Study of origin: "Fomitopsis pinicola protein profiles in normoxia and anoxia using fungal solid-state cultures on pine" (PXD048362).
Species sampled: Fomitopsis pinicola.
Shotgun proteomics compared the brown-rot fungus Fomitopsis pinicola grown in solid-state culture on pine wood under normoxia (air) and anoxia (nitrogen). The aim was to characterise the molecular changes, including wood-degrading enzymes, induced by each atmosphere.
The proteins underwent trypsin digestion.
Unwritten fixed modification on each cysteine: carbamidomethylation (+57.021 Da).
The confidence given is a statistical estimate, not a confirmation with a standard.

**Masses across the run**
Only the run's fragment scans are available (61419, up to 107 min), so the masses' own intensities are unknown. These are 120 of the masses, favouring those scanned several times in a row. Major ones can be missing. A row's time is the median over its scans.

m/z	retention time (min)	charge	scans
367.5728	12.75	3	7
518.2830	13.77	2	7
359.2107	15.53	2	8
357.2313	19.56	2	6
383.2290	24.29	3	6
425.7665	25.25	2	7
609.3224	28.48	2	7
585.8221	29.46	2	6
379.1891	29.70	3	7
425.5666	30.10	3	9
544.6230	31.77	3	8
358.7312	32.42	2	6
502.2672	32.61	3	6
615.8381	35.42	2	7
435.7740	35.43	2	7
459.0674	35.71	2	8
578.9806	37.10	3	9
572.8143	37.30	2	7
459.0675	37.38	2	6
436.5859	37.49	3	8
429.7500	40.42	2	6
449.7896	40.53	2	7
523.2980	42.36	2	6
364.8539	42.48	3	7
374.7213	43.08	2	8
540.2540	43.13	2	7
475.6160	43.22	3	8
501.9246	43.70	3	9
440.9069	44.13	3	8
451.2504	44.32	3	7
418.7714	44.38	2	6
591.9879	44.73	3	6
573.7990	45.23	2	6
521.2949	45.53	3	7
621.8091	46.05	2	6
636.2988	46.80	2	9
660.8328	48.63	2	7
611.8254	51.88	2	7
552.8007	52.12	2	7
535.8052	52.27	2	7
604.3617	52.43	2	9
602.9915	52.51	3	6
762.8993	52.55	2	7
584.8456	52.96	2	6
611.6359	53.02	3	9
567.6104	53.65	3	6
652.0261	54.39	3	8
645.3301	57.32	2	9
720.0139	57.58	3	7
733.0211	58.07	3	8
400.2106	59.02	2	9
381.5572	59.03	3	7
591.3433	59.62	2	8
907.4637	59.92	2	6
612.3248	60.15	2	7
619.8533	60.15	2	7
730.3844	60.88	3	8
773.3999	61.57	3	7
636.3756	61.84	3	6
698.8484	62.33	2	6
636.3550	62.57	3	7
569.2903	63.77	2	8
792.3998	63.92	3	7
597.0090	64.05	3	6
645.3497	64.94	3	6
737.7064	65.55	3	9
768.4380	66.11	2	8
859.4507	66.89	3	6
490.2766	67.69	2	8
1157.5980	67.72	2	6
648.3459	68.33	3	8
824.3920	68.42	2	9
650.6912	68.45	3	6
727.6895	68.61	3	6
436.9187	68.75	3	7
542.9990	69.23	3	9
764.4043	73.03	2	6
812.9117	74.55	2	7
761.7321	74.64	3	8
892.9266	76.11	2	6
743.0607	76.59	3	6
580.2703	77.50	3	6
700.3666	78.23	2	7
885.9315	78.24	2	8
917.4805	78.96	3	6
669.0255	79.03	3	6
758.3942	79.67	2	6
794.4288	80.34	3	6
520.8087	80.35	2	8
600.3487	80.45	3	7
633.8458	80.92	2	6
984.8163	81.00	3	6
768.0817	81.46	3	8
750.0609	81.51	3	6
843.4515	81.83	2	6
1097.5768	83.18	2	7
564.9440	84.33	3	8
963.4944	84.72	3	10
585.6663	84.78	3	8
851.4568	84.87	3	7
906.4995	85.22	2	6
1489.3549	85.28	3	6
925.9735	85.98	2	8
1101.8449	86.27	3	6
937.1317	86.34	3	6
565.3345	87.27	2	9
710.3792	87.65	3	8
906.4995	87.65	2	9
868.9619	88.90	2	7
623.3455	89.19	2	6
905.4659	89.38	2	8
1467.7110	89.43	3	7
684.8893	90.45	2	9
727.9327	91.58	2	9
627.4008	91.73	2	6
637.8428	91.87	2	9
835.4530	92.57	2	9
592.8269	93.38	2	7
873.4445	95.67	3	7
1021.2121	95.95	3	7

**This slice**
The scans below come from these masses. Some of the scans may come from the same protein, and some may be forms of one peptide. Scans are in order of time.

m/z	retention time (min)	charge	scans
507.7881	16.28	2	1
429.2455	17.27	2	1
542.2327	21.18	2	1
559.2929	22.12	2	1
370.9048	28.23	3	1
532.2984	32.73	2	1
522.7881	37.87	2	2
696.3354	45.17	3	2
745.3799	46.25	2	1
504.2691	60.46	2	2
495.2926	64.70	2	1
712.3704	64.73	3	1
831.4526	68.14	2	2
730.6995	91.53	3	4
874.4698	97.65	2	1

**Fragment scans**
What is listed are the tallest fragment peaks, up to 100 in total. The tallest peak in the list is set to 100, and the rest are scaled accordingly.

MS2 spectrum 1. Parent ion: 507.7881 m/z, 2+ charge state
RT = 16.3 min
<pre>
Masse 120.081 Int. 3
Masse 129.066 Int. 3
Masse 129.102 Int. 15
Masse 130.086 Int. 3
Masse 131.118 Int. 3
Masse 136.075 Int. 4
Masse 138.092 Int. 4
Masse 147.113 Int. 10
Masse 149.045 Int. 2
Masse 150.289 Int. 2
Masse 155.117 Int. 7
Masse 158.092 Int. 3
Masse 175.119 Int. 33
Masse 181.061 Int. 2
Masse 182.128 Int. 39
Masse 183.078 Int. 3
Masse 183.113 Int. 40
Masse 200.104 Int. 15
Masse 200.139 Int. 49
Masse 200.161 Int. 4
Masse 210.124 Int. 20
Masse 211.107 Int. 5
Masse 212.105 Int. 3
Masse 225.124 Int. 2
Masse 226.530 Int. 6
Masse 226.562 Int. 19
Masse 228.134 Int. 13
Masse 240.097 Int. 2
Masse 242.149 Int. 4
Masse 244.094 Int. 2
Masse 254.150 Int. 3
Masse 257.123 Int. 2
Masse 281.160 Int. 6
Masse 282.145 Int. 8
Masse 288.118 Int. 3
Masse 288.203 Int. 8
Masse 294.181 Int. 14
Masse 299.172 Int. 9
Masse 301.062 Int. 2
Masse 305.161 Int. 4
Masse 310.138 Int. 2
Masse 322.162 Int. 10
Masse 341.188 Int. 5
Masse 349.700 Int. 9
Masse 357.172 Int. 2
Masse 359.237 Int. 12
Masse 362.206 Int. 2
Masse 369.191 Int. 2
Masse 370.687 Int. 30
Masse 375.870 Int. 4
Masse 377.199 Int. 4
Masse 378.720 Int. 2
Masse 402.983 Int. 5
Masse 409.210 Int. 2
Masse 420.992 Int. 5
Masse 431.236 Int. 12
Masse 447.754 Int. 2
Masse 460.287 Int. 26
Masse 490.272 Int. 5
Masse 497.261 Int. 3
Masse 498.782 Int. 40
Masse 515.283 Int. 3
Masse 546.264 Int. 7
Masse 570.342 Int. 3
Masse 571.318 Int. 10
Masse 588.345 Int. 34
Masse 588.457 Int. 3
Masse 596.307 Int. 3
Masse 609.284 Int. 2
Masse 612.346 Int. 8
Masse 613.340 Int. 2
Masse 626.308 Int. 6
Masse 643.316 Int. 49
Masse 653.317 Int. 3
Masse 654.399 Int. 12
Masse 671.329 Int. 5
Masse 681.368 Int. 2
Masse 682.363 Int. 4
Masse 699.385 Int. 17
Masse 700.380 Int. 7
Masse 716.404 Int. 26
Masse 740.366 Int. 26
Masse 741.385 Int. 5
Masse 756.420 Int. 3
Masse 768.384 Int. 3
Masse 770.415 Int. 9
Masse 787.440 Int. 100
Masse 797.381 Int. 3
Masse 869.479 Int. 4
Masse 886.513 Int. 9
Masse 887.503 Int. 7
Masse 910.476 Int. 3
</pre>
Putative peptide: QVAQQTALR, near certain, 99%
From: Prohibitin (FOMPIDRAFT_1021463, S8G4B0, Fomitopsis schrenkii)
Explained peaks: y1 at 175.119, y2 at 288.203, y3 at 359.237, y4 at 460.287, y5 at 588.345, y6 at 716.404, y7 at 787.440, y8 at 886.513, b2 at 228.134, b3 at 299.172, y1-NH3 at 158.092, y5-NH3 at 571.318, y6-H2O(2+) at 349.700, y7-NH3 at 770.415, y8-NH3 at 869.479, b2-H2O at 210.124, b2-NH3 at 211.107, b3-H2O at 281.160, b3-NH3 at 282.145, a2 at 200.139, precursor-H2O(2+) at 498.782, AQ internal at 200.104, QQ internal at 257.123

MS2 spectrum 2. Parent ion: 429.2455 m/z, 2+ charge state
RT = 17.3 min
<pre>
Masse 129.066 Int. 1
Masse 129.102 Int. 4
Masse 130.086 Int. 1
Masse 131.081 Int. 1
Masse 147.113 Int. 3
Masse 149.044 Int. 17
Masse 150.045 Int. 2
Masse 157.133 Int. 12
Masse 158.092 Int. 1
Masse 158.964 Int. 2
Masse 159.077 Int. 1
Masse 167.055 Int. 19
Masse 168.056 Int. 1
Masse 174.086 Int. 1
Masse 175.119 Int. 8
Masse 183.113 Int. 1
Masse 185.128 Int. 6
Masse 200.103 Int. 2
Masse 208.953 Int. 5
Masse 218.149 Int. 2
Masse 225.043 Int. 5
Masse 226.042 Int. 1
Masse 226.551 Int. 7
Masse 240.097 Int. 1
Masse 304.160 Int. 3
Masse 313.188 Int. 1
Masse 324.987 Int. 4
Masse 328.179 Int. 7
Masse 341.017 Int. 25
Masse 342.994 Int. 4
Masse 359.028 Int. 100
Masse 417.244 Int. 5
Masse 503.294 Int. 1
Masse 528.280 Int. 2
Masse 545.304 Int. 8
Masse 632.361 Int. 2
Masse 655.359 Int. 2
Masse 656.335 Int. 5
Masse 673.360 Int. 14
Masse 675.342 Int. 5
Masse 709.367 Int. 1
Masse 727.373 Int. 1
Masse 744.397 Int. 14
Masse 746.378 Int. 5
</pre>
Putative peptide: LAQQLER, near certain, 99%
From: Prohibitin (FOMPIDRAFT_1021463, S8G4B0, Fomitopsis schrenkii)
Explained peaks: y1 at 175.119, y2 at 304.160, y3 at 417.244, y4 at 545.304, y5 at 673.360, y6 at 744.397, b2 at 185.128, b3 at 313.188, y1-NH3 at 158.092, y4-NH3 at 528.280, y5-NH3 at 656.335, y5-H2O(2+) at 328.179, y6-NH3 at 727.373, a2 at 157.133

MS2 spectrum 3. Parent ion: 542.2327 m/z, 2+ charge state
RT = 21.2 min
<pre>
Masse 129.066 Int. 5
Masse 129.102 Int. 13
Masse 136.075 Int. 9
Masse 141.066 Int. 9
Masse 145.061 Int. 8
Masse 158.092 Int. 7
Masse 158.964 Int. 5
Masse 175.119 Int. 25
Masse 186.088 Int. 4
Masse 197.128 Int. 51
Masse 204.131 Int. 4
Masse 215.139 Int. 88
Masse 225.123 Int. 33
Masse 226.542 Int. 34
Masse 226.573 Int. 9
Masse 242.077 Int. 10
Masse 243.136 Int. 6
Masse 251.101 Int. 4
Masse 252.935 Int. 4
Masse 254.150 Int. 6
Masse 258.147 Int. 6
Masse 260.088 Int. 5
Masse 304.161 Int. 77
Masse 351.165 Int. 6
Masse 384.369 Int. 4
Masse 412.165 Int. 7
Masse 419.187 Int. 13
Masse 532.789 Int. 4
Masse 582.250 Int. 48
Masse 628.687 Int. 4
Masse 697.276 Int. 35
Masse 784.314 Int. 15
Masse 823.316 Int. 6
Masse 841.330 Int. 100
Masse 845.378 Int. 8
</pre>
Putative peptide: ELGSDYDER, near certain, 99%
From: Prohibitin (FOMPIDRAFT_1021463, S8G4B0, Fomitopsis schrenkii)
Explained peaks: y1 at 175.119, y2 at 304.161, y3 at 419.187, y4 at 582.250, y5 at 697.276, y6 at 784.314, y7 at 841.330, b2 at 243.136, y1-NH3 at 158.092, y7-H2O at 823.316, y7-H2O(2+) at 412.165, b2-H2O at 225.123, a2 at 215.139, GS internal at 145.061, GSD-H2O internal at 242.077, GSD internal at 260.088, imm(Y) at 136.075

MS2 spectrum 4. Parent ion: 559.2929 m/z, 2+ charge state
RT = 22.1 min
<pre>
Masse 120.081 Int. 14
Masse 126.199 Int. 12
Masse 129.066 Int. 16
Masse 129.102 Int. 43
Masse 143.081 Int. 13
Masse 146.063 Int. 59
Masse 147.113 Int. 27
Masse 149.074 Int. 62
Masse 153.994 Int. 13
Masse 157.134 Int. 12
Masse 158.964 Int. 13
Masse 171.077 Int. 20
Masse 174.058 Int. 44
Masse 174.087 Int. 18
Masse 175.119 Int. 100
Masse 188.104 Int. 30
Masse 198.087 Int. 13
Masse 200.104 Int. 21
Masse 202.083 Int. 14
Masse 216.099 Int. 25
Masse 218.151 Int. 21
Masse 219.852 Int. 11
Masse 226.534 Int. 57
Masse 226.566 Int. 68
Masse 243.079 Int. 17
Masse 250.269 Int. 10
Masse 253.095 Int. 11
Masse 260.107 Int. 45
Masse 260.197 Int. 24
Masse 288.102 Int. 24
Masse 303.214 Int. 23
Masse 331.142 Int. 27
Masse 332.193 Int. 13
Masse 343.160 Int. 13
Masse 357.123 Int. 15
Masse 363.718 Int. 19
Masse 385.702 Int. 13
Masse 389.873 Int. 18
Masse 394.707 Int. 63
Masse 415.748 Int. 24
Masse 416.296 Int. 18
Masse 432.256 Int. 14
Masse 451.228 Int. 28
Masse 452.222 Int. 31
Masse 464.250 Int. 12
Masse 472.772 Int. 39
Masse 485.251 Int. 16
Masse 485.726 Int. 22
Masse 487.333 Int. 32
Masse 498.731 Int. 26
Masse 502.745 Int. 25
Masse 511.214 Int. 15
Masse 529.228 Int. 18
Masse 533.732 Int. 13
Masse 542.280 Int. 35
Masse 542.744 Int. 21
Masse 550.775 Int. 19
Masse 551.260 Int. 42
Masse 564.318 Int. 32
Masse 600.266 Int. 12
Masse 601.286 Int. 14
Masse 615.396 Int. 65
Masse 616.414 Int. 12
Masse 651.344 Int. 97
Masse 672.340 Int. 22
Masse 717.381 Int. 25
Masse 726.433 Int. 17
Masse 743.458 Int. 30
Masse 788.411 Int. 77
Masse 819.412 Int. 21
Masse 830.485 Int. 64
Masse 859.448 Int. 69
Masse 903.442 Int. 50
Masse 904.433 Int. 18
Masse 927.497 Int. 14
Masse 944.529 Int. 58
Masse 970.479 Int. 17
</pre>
Putative peptide: [+42.0106]-MNSQQALKR, near certain, 99%
From: Prohibitin (FOMPIDRAFT_1021463, S8G4B0, Fomitopsis schrenkii)
Explained peaks: y1 at 175.119, y2 at 303.214, y3 at 416.296, y4 at 487.333, y5 at 615.396, y6 at 743.458, y7 at 830.485, y7(2+) at 415.748, y8 at 944.529, y8(2+) at 472.772, b1 at 174.058, b2 at 288.102, y6-NH3 at 726.433, y6-NH3(2+) at 363.718, y8-NH3 at 927.497, y8-NH3(2+) at 464.250, b3-H2O at 357.123, a1 at 146.063, a2 at 260.107, precursor-NH3(2+) at 550.775

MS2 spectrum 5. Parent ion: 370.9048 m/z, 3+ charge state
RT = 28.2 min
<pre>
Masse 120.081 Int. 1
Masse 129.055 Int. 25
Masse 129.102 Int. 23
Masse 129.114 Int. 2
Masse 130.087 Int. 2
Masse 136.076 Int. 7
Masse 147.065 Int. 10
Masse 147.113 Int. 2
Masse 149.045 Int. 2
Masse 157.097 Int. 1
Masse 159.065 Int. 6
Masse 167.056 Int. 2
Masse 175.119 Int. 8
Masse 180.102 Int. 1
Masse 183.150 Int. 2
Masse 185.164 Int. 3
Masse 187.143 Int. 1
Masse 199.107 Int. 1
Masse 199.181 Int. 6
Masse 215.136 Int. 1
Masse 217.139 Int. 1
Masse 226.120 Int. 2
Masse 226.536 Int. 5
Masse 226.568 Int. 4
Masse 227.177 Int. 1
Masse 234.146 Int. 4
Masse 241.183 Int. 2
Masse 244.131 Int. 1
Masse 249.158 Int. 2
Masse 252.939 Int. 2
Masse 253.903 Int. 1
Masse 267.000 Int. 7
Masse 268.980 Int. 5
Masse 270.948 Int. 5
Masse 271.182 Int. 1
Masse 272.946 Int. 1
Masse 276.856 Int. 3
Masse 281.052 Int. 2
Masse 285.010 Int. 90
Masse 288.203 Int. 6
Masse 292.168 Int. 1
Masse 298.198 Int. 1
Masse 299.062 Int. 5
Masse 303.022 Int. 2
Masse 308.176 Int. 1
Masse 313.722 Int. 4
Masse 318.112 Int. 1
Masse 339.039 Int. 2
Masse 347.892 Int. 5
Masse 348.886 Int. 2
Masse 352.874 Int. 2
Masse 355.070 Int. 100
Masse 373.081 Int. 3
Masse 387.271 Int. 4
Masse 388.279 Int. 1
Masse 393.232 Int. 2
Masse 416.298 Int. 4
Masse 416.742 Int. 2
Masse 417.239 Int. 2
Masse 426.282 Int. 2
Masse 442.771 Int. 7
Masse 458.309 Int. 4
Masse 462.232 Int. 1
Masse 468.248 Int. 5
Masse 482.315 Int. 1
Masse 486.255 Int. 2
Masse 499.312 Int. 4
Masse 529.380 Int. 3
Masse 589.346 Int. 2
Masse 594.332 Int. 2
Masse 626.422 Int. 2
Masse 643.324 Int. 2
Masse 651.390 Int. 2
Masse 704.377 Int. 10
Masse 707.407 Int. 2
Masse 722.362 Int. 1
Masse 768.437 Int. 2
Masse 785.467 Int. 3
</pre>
Putative peptide: LLVGRLPQSK, likely, 80%
From: Cytosolic endo-beta-N-acetylglucosaminidase TIM barrel domain-containing protein (FOMPIDRAFT_150128, S8E8Y5, Fomitopsis schrenkii), if the peptide is right
Explained peaks: y1 at 147.113, y2 at 234.146, y7 at 785.467, y7(2+) at 393.232, y8(2+) at 442.771, y9(2+) at 499.312, b2 at 227.177, y1-H2O at 129.102, y1-NH3 at 130.087, y7-NH3 at 768.437, a2 at 199.181, imm(R) at 129.114
Apparently also in the isolation window: IYKDMAVIR (3+, m/z 370.21): y1 at 175.119, y2 at 288.203, y3 at 387.271, y4 at 458.309, y5 at 589.346, y6 at 704.377

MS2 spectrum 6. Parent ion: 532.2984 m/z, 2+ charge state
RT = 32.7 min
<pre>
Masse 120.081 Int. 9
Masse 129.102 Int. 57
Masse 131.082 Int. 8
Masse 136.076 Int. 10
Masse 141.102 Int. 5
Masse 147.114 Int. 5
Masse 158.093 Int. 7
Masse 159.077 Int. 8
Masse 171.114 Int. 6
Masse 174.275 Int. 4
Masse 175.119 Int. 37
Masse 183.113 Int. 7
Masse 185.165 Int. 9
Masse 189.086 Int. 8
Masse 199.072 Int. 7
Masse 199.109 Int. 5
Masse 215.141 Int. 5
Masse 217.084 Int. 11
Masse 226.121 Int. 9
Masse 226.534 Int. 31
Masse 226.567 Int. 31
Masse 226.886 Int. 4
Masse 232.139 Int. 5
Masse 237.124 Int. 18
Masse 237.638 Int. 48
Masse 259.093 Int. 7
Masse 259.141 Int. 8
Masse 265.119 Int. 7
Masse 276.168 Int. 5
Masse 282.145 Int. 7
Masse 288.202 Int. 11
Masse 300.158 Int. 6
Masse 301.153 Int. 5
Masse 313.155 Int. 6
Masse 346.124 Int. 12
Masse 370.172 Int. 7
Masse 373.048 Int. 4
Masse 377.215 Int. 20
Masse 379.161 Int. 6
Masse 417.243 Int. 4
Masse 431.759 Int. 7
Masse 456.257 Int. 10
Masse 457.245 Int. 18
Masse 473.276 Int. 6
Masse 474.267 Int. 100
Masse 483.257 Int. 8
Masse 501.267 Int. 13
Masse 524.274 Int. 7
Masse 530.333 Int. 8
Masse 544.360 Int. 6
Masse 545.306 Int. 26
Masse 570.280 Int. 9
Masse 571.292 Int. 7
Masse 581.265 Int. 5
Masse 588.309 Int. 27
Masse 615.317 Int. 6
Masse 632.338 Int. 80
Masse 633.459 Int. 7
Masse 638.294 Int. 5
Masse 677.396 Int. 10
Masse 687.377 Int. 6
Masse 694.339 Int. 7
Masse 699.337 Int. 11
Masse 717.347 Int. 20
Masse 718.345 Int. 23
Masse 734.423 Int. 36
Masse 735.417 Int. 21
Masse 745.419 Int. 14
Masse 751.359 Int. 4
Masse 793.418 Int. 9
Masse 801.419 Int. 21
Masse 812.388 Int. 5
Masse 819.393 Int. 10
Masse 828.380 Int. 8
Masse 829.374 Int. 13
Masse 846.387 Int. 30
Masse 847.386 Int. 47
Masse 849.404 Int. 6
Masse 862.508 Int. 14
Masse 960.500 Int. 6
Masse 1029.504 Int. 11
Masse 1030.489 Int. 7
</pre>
Putative peptide: SNKGFLELR, very likely, 90%
From: Prohibitin (FOMPIDRAFT_1021463, S8G4B0, Fomitopsis schrenkii)
Explained peaks: y1 at 175.119, y2 at 288.202, y3 at 417.243, y4 at 530.333, y5 at 677.396, y6 at 734.423, y7 at 862.508, y7(2+) at 431.759, y1-NH3 at 158.093, b3-NH3 at 313.155, b4-NH3 at 370.172, imm(F) at 120.081

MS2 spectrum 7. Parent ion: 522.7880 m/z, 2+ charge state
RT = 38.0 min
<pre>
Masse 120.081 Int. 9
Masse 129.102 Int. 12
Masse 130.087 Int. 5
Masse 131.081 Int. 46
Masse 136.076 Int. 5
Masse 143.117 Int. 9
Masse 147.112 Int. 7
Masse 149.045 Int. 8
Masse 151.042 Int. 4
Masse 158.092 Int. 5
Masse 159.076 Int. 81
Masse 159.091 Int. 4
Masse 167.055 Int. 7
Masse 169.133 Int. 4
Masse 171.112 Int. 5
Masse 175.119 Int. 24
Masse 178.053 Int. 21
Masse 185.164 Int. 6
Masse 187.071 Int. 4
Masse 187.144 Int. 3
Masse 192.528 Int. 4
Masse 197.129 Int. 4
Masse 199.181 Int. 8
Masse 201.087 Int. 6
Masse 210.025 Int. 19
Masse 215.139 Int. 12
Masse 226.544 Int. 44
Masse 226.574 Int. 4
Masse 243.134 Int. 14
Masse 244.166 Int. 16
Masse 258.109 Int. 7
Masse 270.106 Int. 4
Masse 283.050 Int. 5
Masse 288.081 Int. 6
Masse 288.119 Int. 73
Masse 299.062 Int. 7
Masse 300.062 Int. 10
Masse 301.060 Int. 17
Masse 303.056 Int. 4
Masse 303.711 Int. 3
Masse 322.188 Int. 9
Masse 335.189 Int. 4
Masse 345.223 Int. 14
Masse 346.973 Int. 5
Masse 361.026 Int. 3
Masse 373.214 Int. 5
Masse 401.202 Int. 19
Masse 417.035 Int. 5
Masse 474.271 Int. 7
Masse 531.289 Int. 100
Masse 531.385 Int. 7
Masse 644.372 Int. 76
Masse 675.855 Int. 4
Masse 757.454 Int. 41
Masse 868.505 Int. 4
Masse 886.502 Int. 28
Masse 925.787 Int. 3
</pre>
Putative peptide: SAELIGEAVR, near certain, 99%
From: Prohibitin (FOMPIDRAFT_1021463, S8G4B0, Fomitopsis schrenkii)
Explained peaks: y1 at 175.119, y3 at 345.223, y4 at 474.271, y5 at 531.289, y6 at 644.372, y7 at 757.454, y8 at 886.502, b2 at 159.076, b3 at 288.119, b4 at 401.202, y1-NH3 at 158.092, b3-H2O at 270.106, a2 at 131.081, IG-CO internal at 143.117, IG internal at 171.112, GE internal at 187.071, AE internal at 201.087, EL-CO internal at 215.139, EL internal at 243.134, GEA internal at 258.109

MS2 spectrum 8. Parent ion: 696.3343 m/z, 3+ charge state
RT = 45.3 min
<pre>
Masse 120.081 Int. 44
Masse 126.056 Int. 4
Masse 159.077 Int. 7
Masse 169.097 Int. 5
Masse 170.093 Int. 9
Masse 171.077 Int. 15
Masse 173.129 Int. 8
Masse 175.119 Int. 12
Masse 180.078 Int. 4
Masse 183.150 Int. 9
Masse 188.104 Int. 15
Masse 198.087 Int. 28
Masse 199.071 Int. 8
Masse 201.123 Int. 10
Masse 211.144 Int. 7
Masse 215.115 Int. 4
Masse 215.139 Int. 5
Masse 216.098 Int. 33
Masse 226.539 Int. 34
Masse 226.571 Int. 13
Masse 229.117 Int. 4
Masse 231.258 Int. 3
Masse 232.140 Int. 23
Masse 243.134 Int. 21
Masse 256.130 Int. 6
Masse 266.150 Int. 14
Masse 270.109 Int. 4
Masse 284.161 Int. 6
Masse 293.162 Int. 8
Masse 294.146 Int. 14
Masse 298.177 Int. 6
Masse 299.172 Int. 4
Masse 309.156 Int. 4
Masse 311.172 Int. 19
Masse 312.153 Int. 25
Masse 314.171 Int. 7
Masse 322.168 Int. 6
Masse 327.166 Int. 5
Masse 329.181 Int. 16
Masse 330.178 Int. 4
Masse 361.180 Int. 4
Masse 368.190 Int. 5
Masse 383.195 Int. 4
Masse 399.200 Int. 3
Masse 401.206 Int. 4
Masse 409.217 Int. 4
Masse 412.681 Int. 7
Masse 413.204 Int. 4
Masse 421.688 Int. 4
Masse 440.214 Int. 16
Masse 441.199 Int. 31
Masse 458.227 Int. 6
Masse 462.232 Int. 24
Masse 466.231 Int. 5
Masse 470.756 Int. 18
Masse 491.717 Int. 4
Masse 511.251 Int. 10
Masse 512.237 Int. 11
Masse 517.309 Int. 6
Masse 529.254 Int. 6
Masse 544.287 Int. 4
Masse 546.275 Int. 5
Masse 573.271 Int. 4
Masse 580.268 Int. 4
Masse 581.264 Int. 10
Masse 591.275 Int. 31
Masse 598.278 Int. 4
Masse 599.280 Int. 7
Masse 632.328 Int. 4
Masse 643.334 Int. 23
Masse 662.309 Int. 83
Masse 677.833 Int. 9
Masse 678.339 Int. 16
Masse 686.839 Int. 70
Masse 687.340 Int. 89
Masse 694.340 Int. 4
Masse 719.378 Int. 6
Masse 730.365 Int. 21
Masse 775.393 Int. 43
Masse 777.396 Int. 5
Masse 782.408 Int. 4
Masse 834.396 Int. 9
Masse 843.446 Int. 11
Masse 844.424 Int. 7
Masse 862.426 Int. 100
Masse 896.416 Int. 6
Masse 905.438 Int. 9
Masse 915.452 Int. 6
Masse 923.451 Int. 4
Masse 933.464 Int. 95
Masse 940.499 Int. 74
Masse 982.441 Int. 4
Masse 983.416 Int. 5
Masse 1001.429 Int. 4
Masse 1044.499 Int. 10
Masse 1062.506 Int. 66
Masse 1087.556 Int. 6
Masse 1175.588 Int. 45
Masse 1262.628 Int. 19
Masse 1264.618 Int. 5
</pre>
Putative peptide: TGPAAQSADNSFPLSPHYAR, near certain, 99%
From: Cytosolic endo-beta-N-acetylglucosaminidase TIM barrel domain-containing protein (FOMPIDRAFT_150128, S8E8Y5, Fomitopsis schrenkii)
Explained peaks: y1 at 175.119, y3 at 409.217, y4 at 546.275, y5 at 643.334, y5(2+) at 322.168, y6 at 730.365, y7 at 843.446, y8 at 940.499, y8(2+) at 470.756, y9 at 1087.556, y9(2+) at 544.287, b2 at 159.077, b3 at 256.130, b4 at 327.166, y4-NH3 at 529.254, y8-NH3(2+) at 462.232, b4-H2O at 309.156, b11-H2O at 982.441, b11-NH3 at 983.416, a4 at 299.172, imm(F) at 120.081
Apparently also in the isolation window: QSLEASLAETEGR (2+, m/z 695.84): b2 at 216.098, y2 at 232.140, b3 at 329.181, y3 at 361.180, b4 at 458.227, y5 at 591.275, y6 at 662.309, y7 at 775.393, y8 at 862.426, y9 at 933.464, y10 at 1062.506, y11 at 1175.588, y12 at 1262.628

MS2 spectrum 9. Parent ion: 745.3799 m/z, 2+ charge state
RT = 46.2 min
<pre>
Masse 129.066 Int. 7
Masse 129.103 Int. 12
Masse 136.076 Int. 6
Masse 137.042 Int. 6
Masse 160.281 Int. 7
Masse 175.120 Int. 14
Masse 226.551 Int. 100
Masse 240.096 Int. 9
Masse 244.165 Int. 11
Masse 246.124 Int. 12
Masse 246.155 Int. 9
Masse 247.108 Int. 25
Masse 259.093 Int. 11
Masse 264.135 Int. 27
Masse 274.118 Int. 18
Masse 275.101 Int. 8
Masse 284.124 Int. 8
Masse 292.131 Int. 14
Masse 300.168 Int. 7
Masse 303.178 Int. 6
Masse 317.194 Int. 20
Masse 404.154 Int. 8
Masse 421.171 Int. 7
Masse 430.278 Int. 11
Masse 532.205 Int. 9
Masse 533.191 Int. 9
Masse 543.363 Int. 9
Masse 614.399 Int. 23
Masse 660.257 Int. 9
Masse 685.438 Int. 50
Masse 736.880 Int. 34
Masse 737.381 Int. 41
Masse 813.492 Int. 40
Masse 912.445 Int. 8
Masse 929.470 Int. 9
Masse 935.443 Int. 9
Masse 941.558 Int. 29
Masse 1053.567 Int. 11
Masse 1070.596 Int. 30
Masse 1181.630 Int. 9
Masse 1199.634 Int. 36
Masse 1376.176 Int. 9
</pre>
Putative peptide: unknown

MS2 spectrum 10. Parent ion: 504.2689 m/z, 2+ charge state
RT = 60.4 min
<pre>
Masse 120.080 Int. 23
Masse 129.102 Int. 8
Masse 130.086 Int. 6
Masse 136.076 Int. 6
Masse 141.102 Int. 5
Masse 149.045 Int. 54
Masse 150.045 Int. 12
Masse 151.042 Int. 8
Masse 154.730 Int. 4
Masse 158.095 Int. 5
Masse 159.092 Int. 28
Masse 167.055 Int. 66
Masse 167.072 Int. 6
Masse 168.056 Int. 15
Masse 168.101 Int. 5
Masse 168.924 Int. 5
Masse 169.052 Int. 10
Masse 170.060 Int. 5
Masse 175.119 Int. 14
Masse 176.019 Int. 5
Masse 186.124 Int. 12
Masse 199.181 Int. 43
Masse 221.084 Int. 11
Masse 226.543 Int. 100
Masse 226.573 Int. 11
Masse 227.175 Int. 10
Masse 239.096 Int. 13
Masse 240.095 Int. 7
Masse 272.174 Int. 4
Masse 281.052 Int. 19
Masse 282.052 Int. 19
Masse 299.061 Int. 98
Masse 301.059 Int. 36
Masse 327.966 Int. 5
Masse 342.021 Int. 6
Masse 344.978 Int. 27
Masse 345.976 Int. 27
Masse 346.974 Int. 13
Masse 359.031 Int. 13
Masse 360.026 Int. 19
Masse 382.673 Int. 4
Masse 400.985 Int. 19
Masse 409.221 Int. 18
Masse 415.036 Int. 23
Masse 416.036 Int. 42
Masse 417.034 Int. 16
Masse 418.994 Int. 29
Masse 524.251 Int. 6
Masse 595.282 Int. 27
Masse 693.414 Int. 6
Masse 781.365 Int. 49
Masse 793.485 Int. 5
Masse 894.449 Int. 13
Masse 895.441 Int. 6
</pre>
Putative peptide: ILWADYAR, near certain, 99%
From: Cytosolic endo-beta-N-acetylglucosaminidase TIM barrel domain-containing protein (FOMPIDRAFT_150128, S8E8Y5, Fomitopsis schrenkii)
Explained peaks: y1 at 175.119, y3 at 409.221, y4 at 524.251, y5 at 595.282, y6 at 781.365, y7 at 894.449, b2 at 227.175, y1-NH3 at 158.095, y6-NH3(2+) at 382.673, a2 at 199.181, imm(Y) at 136.076, imm(W) at 159.092

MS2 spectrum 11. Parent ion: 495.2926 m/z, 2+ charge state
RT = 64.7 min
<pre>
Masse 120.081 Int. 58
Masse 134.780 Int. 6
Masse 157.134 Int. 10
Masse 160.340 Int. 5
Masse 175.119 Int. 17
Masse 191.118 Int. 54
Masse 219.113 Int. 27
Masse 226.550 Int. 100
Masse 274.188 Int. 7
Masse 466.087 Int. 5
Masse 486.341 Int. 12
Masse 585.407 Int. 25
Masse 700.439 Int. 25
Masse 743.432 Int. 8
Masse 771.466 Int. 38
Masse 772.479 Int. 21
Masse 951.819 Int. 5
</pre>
Putative peptide: AFADVLVVR, near certain, 99%
From: SET domain-containing protein (FOMPIDRAFT_1025568, S8DRW4, Fomitopsis schrenkii)
Explained peaks: y1 at 175.119, y2 at 274.188, y4 at 486.341, y5 at 585.407, y6 at 700.439, y7 at 771.466, b2 at 219.113, a2 at 191.118, imm(F) at 120.081

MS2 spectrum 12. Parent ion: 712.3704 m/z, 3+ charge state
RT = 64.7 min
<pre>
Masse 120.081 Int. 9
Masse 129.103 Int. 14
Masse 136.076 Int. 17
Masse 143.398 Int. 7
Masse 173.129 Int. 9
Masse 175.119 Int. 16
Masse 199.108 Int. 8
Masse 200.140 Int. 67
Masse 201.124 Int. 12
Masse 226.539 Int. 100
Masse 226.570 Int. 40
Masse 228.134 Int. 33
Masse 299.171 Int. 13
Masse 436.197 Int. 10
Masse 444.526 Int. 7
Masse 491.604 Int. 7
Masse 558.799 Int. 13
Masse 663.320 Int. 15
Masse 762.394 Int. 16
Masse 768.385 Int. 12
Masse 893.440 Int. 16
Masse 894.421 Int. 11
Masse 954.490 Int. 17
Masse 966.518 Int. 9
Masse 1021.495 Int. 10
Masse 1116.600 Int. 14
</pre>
Putative peptide: NIASLTGTKDLQMVNITCR, near certain, 99%
From: Prohibitin (FOMPIDRAFT_1021463, S8G4B0, Fomitopsis schrenkii)
Explained peaks: y1 at 175.119, y3 at 436.197, y5 at 663.320, y6 at 762.394, y7 at 893.440, y8 at 1021.495, y13(2+) at 768.385, y17(2+) at 954.490, b2 at 228.134, b3 at 299.171, a2 at 200.140, SL-CO internal at 173.129, SL internal at 201.124

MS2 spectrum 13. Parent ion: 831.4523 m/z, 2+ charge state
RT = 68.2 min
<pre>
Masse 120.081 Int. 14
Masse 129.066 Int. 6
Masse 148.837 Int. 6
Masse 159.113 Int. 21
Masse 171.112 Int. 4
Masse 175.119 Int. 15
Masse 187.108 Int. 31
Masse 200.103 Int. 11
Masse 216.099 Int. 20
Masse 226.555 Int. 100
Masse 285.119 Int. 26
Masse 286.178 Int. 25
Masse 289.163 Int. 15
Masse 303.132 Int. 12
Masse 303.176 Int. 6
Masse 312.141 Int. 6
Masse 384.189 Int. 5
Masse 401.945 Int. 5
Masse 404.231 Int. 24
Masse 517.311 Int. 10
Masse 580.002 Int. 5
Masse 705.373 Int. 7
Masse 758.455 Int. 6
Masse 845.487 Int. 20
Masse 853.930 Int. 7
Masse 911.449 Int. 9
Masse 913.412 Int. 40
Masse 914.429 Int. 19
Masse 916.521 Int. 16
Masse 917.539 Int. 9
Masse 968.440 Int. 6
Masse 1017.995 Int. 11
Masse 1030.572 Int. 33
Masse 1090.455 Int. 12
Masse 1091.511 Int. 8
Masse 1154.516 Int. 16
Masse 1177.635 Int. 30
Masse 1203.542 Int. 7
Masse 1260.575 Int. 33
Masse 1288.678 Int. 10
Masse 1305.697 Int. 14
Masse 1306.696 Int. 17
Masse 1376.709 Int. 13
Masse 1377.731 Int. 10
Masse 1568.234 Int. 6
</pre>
Putative peptide: SVVAQFNASQLITQR, near certain, 99%
From: Prohibitin (FOMPIDRAFT_1021463, S8G4B0, Fomitopsis schrenkii)
Explained peaks: y1 at 175.119, y2 at 303.176, y3 at 404.231, y4 at 517.311, y6 at 758.455, y7 at 845.487, y8 at 916.521, y9 at 1030.572, y10 at 1177.635, y11 at 1305.697, b2 at 187.108, b3 at 286.178, y11-NH3 at 1288.678, a2 at 159.113, imm(F) at 120.081, y11 iso1 at 1306.696

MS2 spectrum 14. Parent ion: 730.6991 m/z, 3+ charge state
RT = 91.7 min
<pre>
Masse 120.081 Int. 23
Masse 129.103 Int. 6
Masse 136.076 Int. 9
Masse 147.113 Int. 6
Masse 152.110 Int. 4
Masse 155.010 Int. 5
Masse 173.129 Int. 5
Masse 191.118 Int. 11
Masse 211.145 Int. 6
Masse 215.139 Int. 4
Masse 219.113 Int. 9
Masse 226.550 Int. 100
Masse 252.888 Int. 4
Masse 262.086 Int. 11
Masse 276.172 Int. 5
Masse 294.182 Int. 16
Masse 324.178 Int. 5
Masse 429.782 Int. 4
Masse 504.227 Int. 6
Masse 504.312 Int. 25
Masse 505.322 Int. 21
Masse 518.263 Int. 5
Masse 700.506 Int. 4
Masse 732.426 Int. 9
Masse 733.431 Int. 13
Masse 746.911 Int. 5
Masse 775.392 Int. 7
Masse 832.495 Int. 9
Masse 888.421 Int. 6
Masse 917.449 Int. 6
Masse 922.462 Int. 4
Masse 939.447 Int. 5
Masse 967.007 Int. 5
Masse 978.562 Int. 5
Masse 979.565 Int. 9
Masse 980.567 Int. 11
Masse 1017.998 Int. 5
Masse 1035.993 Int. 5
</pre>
Putative peptide: no confident match

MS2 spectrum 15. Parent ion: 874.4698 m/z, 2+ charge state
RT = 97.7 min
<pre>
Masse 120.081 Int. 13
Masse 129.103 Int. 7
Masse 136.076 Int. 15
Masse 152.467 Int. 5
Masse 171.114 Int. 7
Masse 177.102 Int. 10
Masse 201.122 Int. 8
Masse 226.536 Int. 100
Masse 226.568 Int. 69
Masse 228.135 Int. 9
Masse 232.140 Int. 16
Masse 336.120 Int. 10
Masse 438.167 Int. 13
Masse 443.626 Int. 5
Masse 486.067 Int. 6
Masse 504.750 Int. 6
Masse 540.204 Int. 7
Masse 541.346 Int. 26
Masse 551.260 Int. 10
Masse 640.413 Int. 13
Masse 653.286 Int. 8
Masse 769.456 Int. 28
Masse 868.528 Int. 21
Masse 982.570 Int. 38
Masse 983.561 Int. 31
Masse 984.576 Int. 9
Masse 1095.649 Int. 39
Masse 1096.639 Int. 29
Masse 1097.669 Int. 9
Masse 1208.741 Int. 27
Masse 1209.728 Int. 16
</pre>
Putative peptide: GFDGYLLNVEVPLVGR, near certain, 99%
From: Cytosolic endo-beta-N-acetylglucosaminidase TIM barrel domain-containing protein (FOMPIDRAFT_150128, S8E8Y5, Fomitopsis schrenkii)
Explained peaks: y2 at 232.140, y5 at 541.346, y6 at 640.413, y7 at 769.456, y8 at 868.528, y9 at 982.570, y10 at 1095.649, y11 at 1208.741, b5 at 540.204, b6 at 653.286, a2 at 177.102, LN internal at 228.135, DGY internal at 336.120, imm(F) at 120.081, imm(Y) at 136.076

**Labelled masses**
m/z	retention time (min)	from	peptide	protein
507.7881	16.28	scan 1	QVAQQTALR	Prohibitin (S8G4B0)
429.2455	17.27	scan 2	LAQQLER	Prohibitin (S8G4B0)
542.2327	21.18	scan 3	ELGSDYDER	Prohibitin (S8G4B0)
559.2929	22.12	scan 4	[+42.0106]-MNSQQALKR	Prohibitin (S8G4B0)
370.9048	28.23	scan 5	LLVGRLPQSK (uncertain)	Cytosolic endo-beta-N-acetylglucosaminidase TIM barrel domain-containing protein (S8E8Y5), if the peptide is right
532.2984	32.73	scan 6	SNKGFLELR	Prohibitin (S8G4B0)
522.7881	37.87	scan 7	SAELIGEAVR	Prohibitin (S8G4B0)
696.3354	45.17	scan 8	TGPAAQSADNSFPLSPHYAR	Cytosolic endo-beta-N-acetylglucosaminidase TIM barrel domain-containing protein (S8E8Y5)
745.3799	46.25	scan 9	unassigned	-
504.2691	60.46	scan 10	ILWADYAR	Cytosolic endo-beta-N-acetylglucosaminidase TIM barrel domain-containing protein (S8E8Y5)
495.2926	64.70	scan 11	AFADVLVVR	SET domain-containing protein (S8DRW4)
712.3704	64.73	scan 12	NIASLTGTKDLQMVNITCR	Prohibitin (S8G4B0)
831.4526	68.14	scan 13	SVVAQFNASQLITQR	Prohibitin (S8G4B0)
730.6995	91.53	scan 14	unassigned	-
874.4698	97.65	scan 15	GFDGYLLNVEVPLVGR	Cytosolic endo-beta-N-acetylglucosaminidase TIM barrel domain-containing protein (S8E8Y5)

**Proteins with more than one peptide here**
- Scans 1, 2, 3, 4, 6, 7, 12 and 13: 8 peptides of Prohibitin (FOMPIDRAFT_1021463, S8G4B0, Fomitopsis schrenkii). These scans cover residues 1-16, 103-121, 137-145, 157-171, 215-223 and 248-266 of its 309 residues.
- Scans 8, 10 and 15: 3 peptides of Cytosolic endo-beta-N-acetylglucosaminidase TIM barrel domain-containing protein (FOMPIDRAFT_150128, S8E8Y5, Fomitopsis schrenkii). These scans cover residues 138-157, 167-182 and 613-620 of its 750 residues. Scan 5 may belong here too.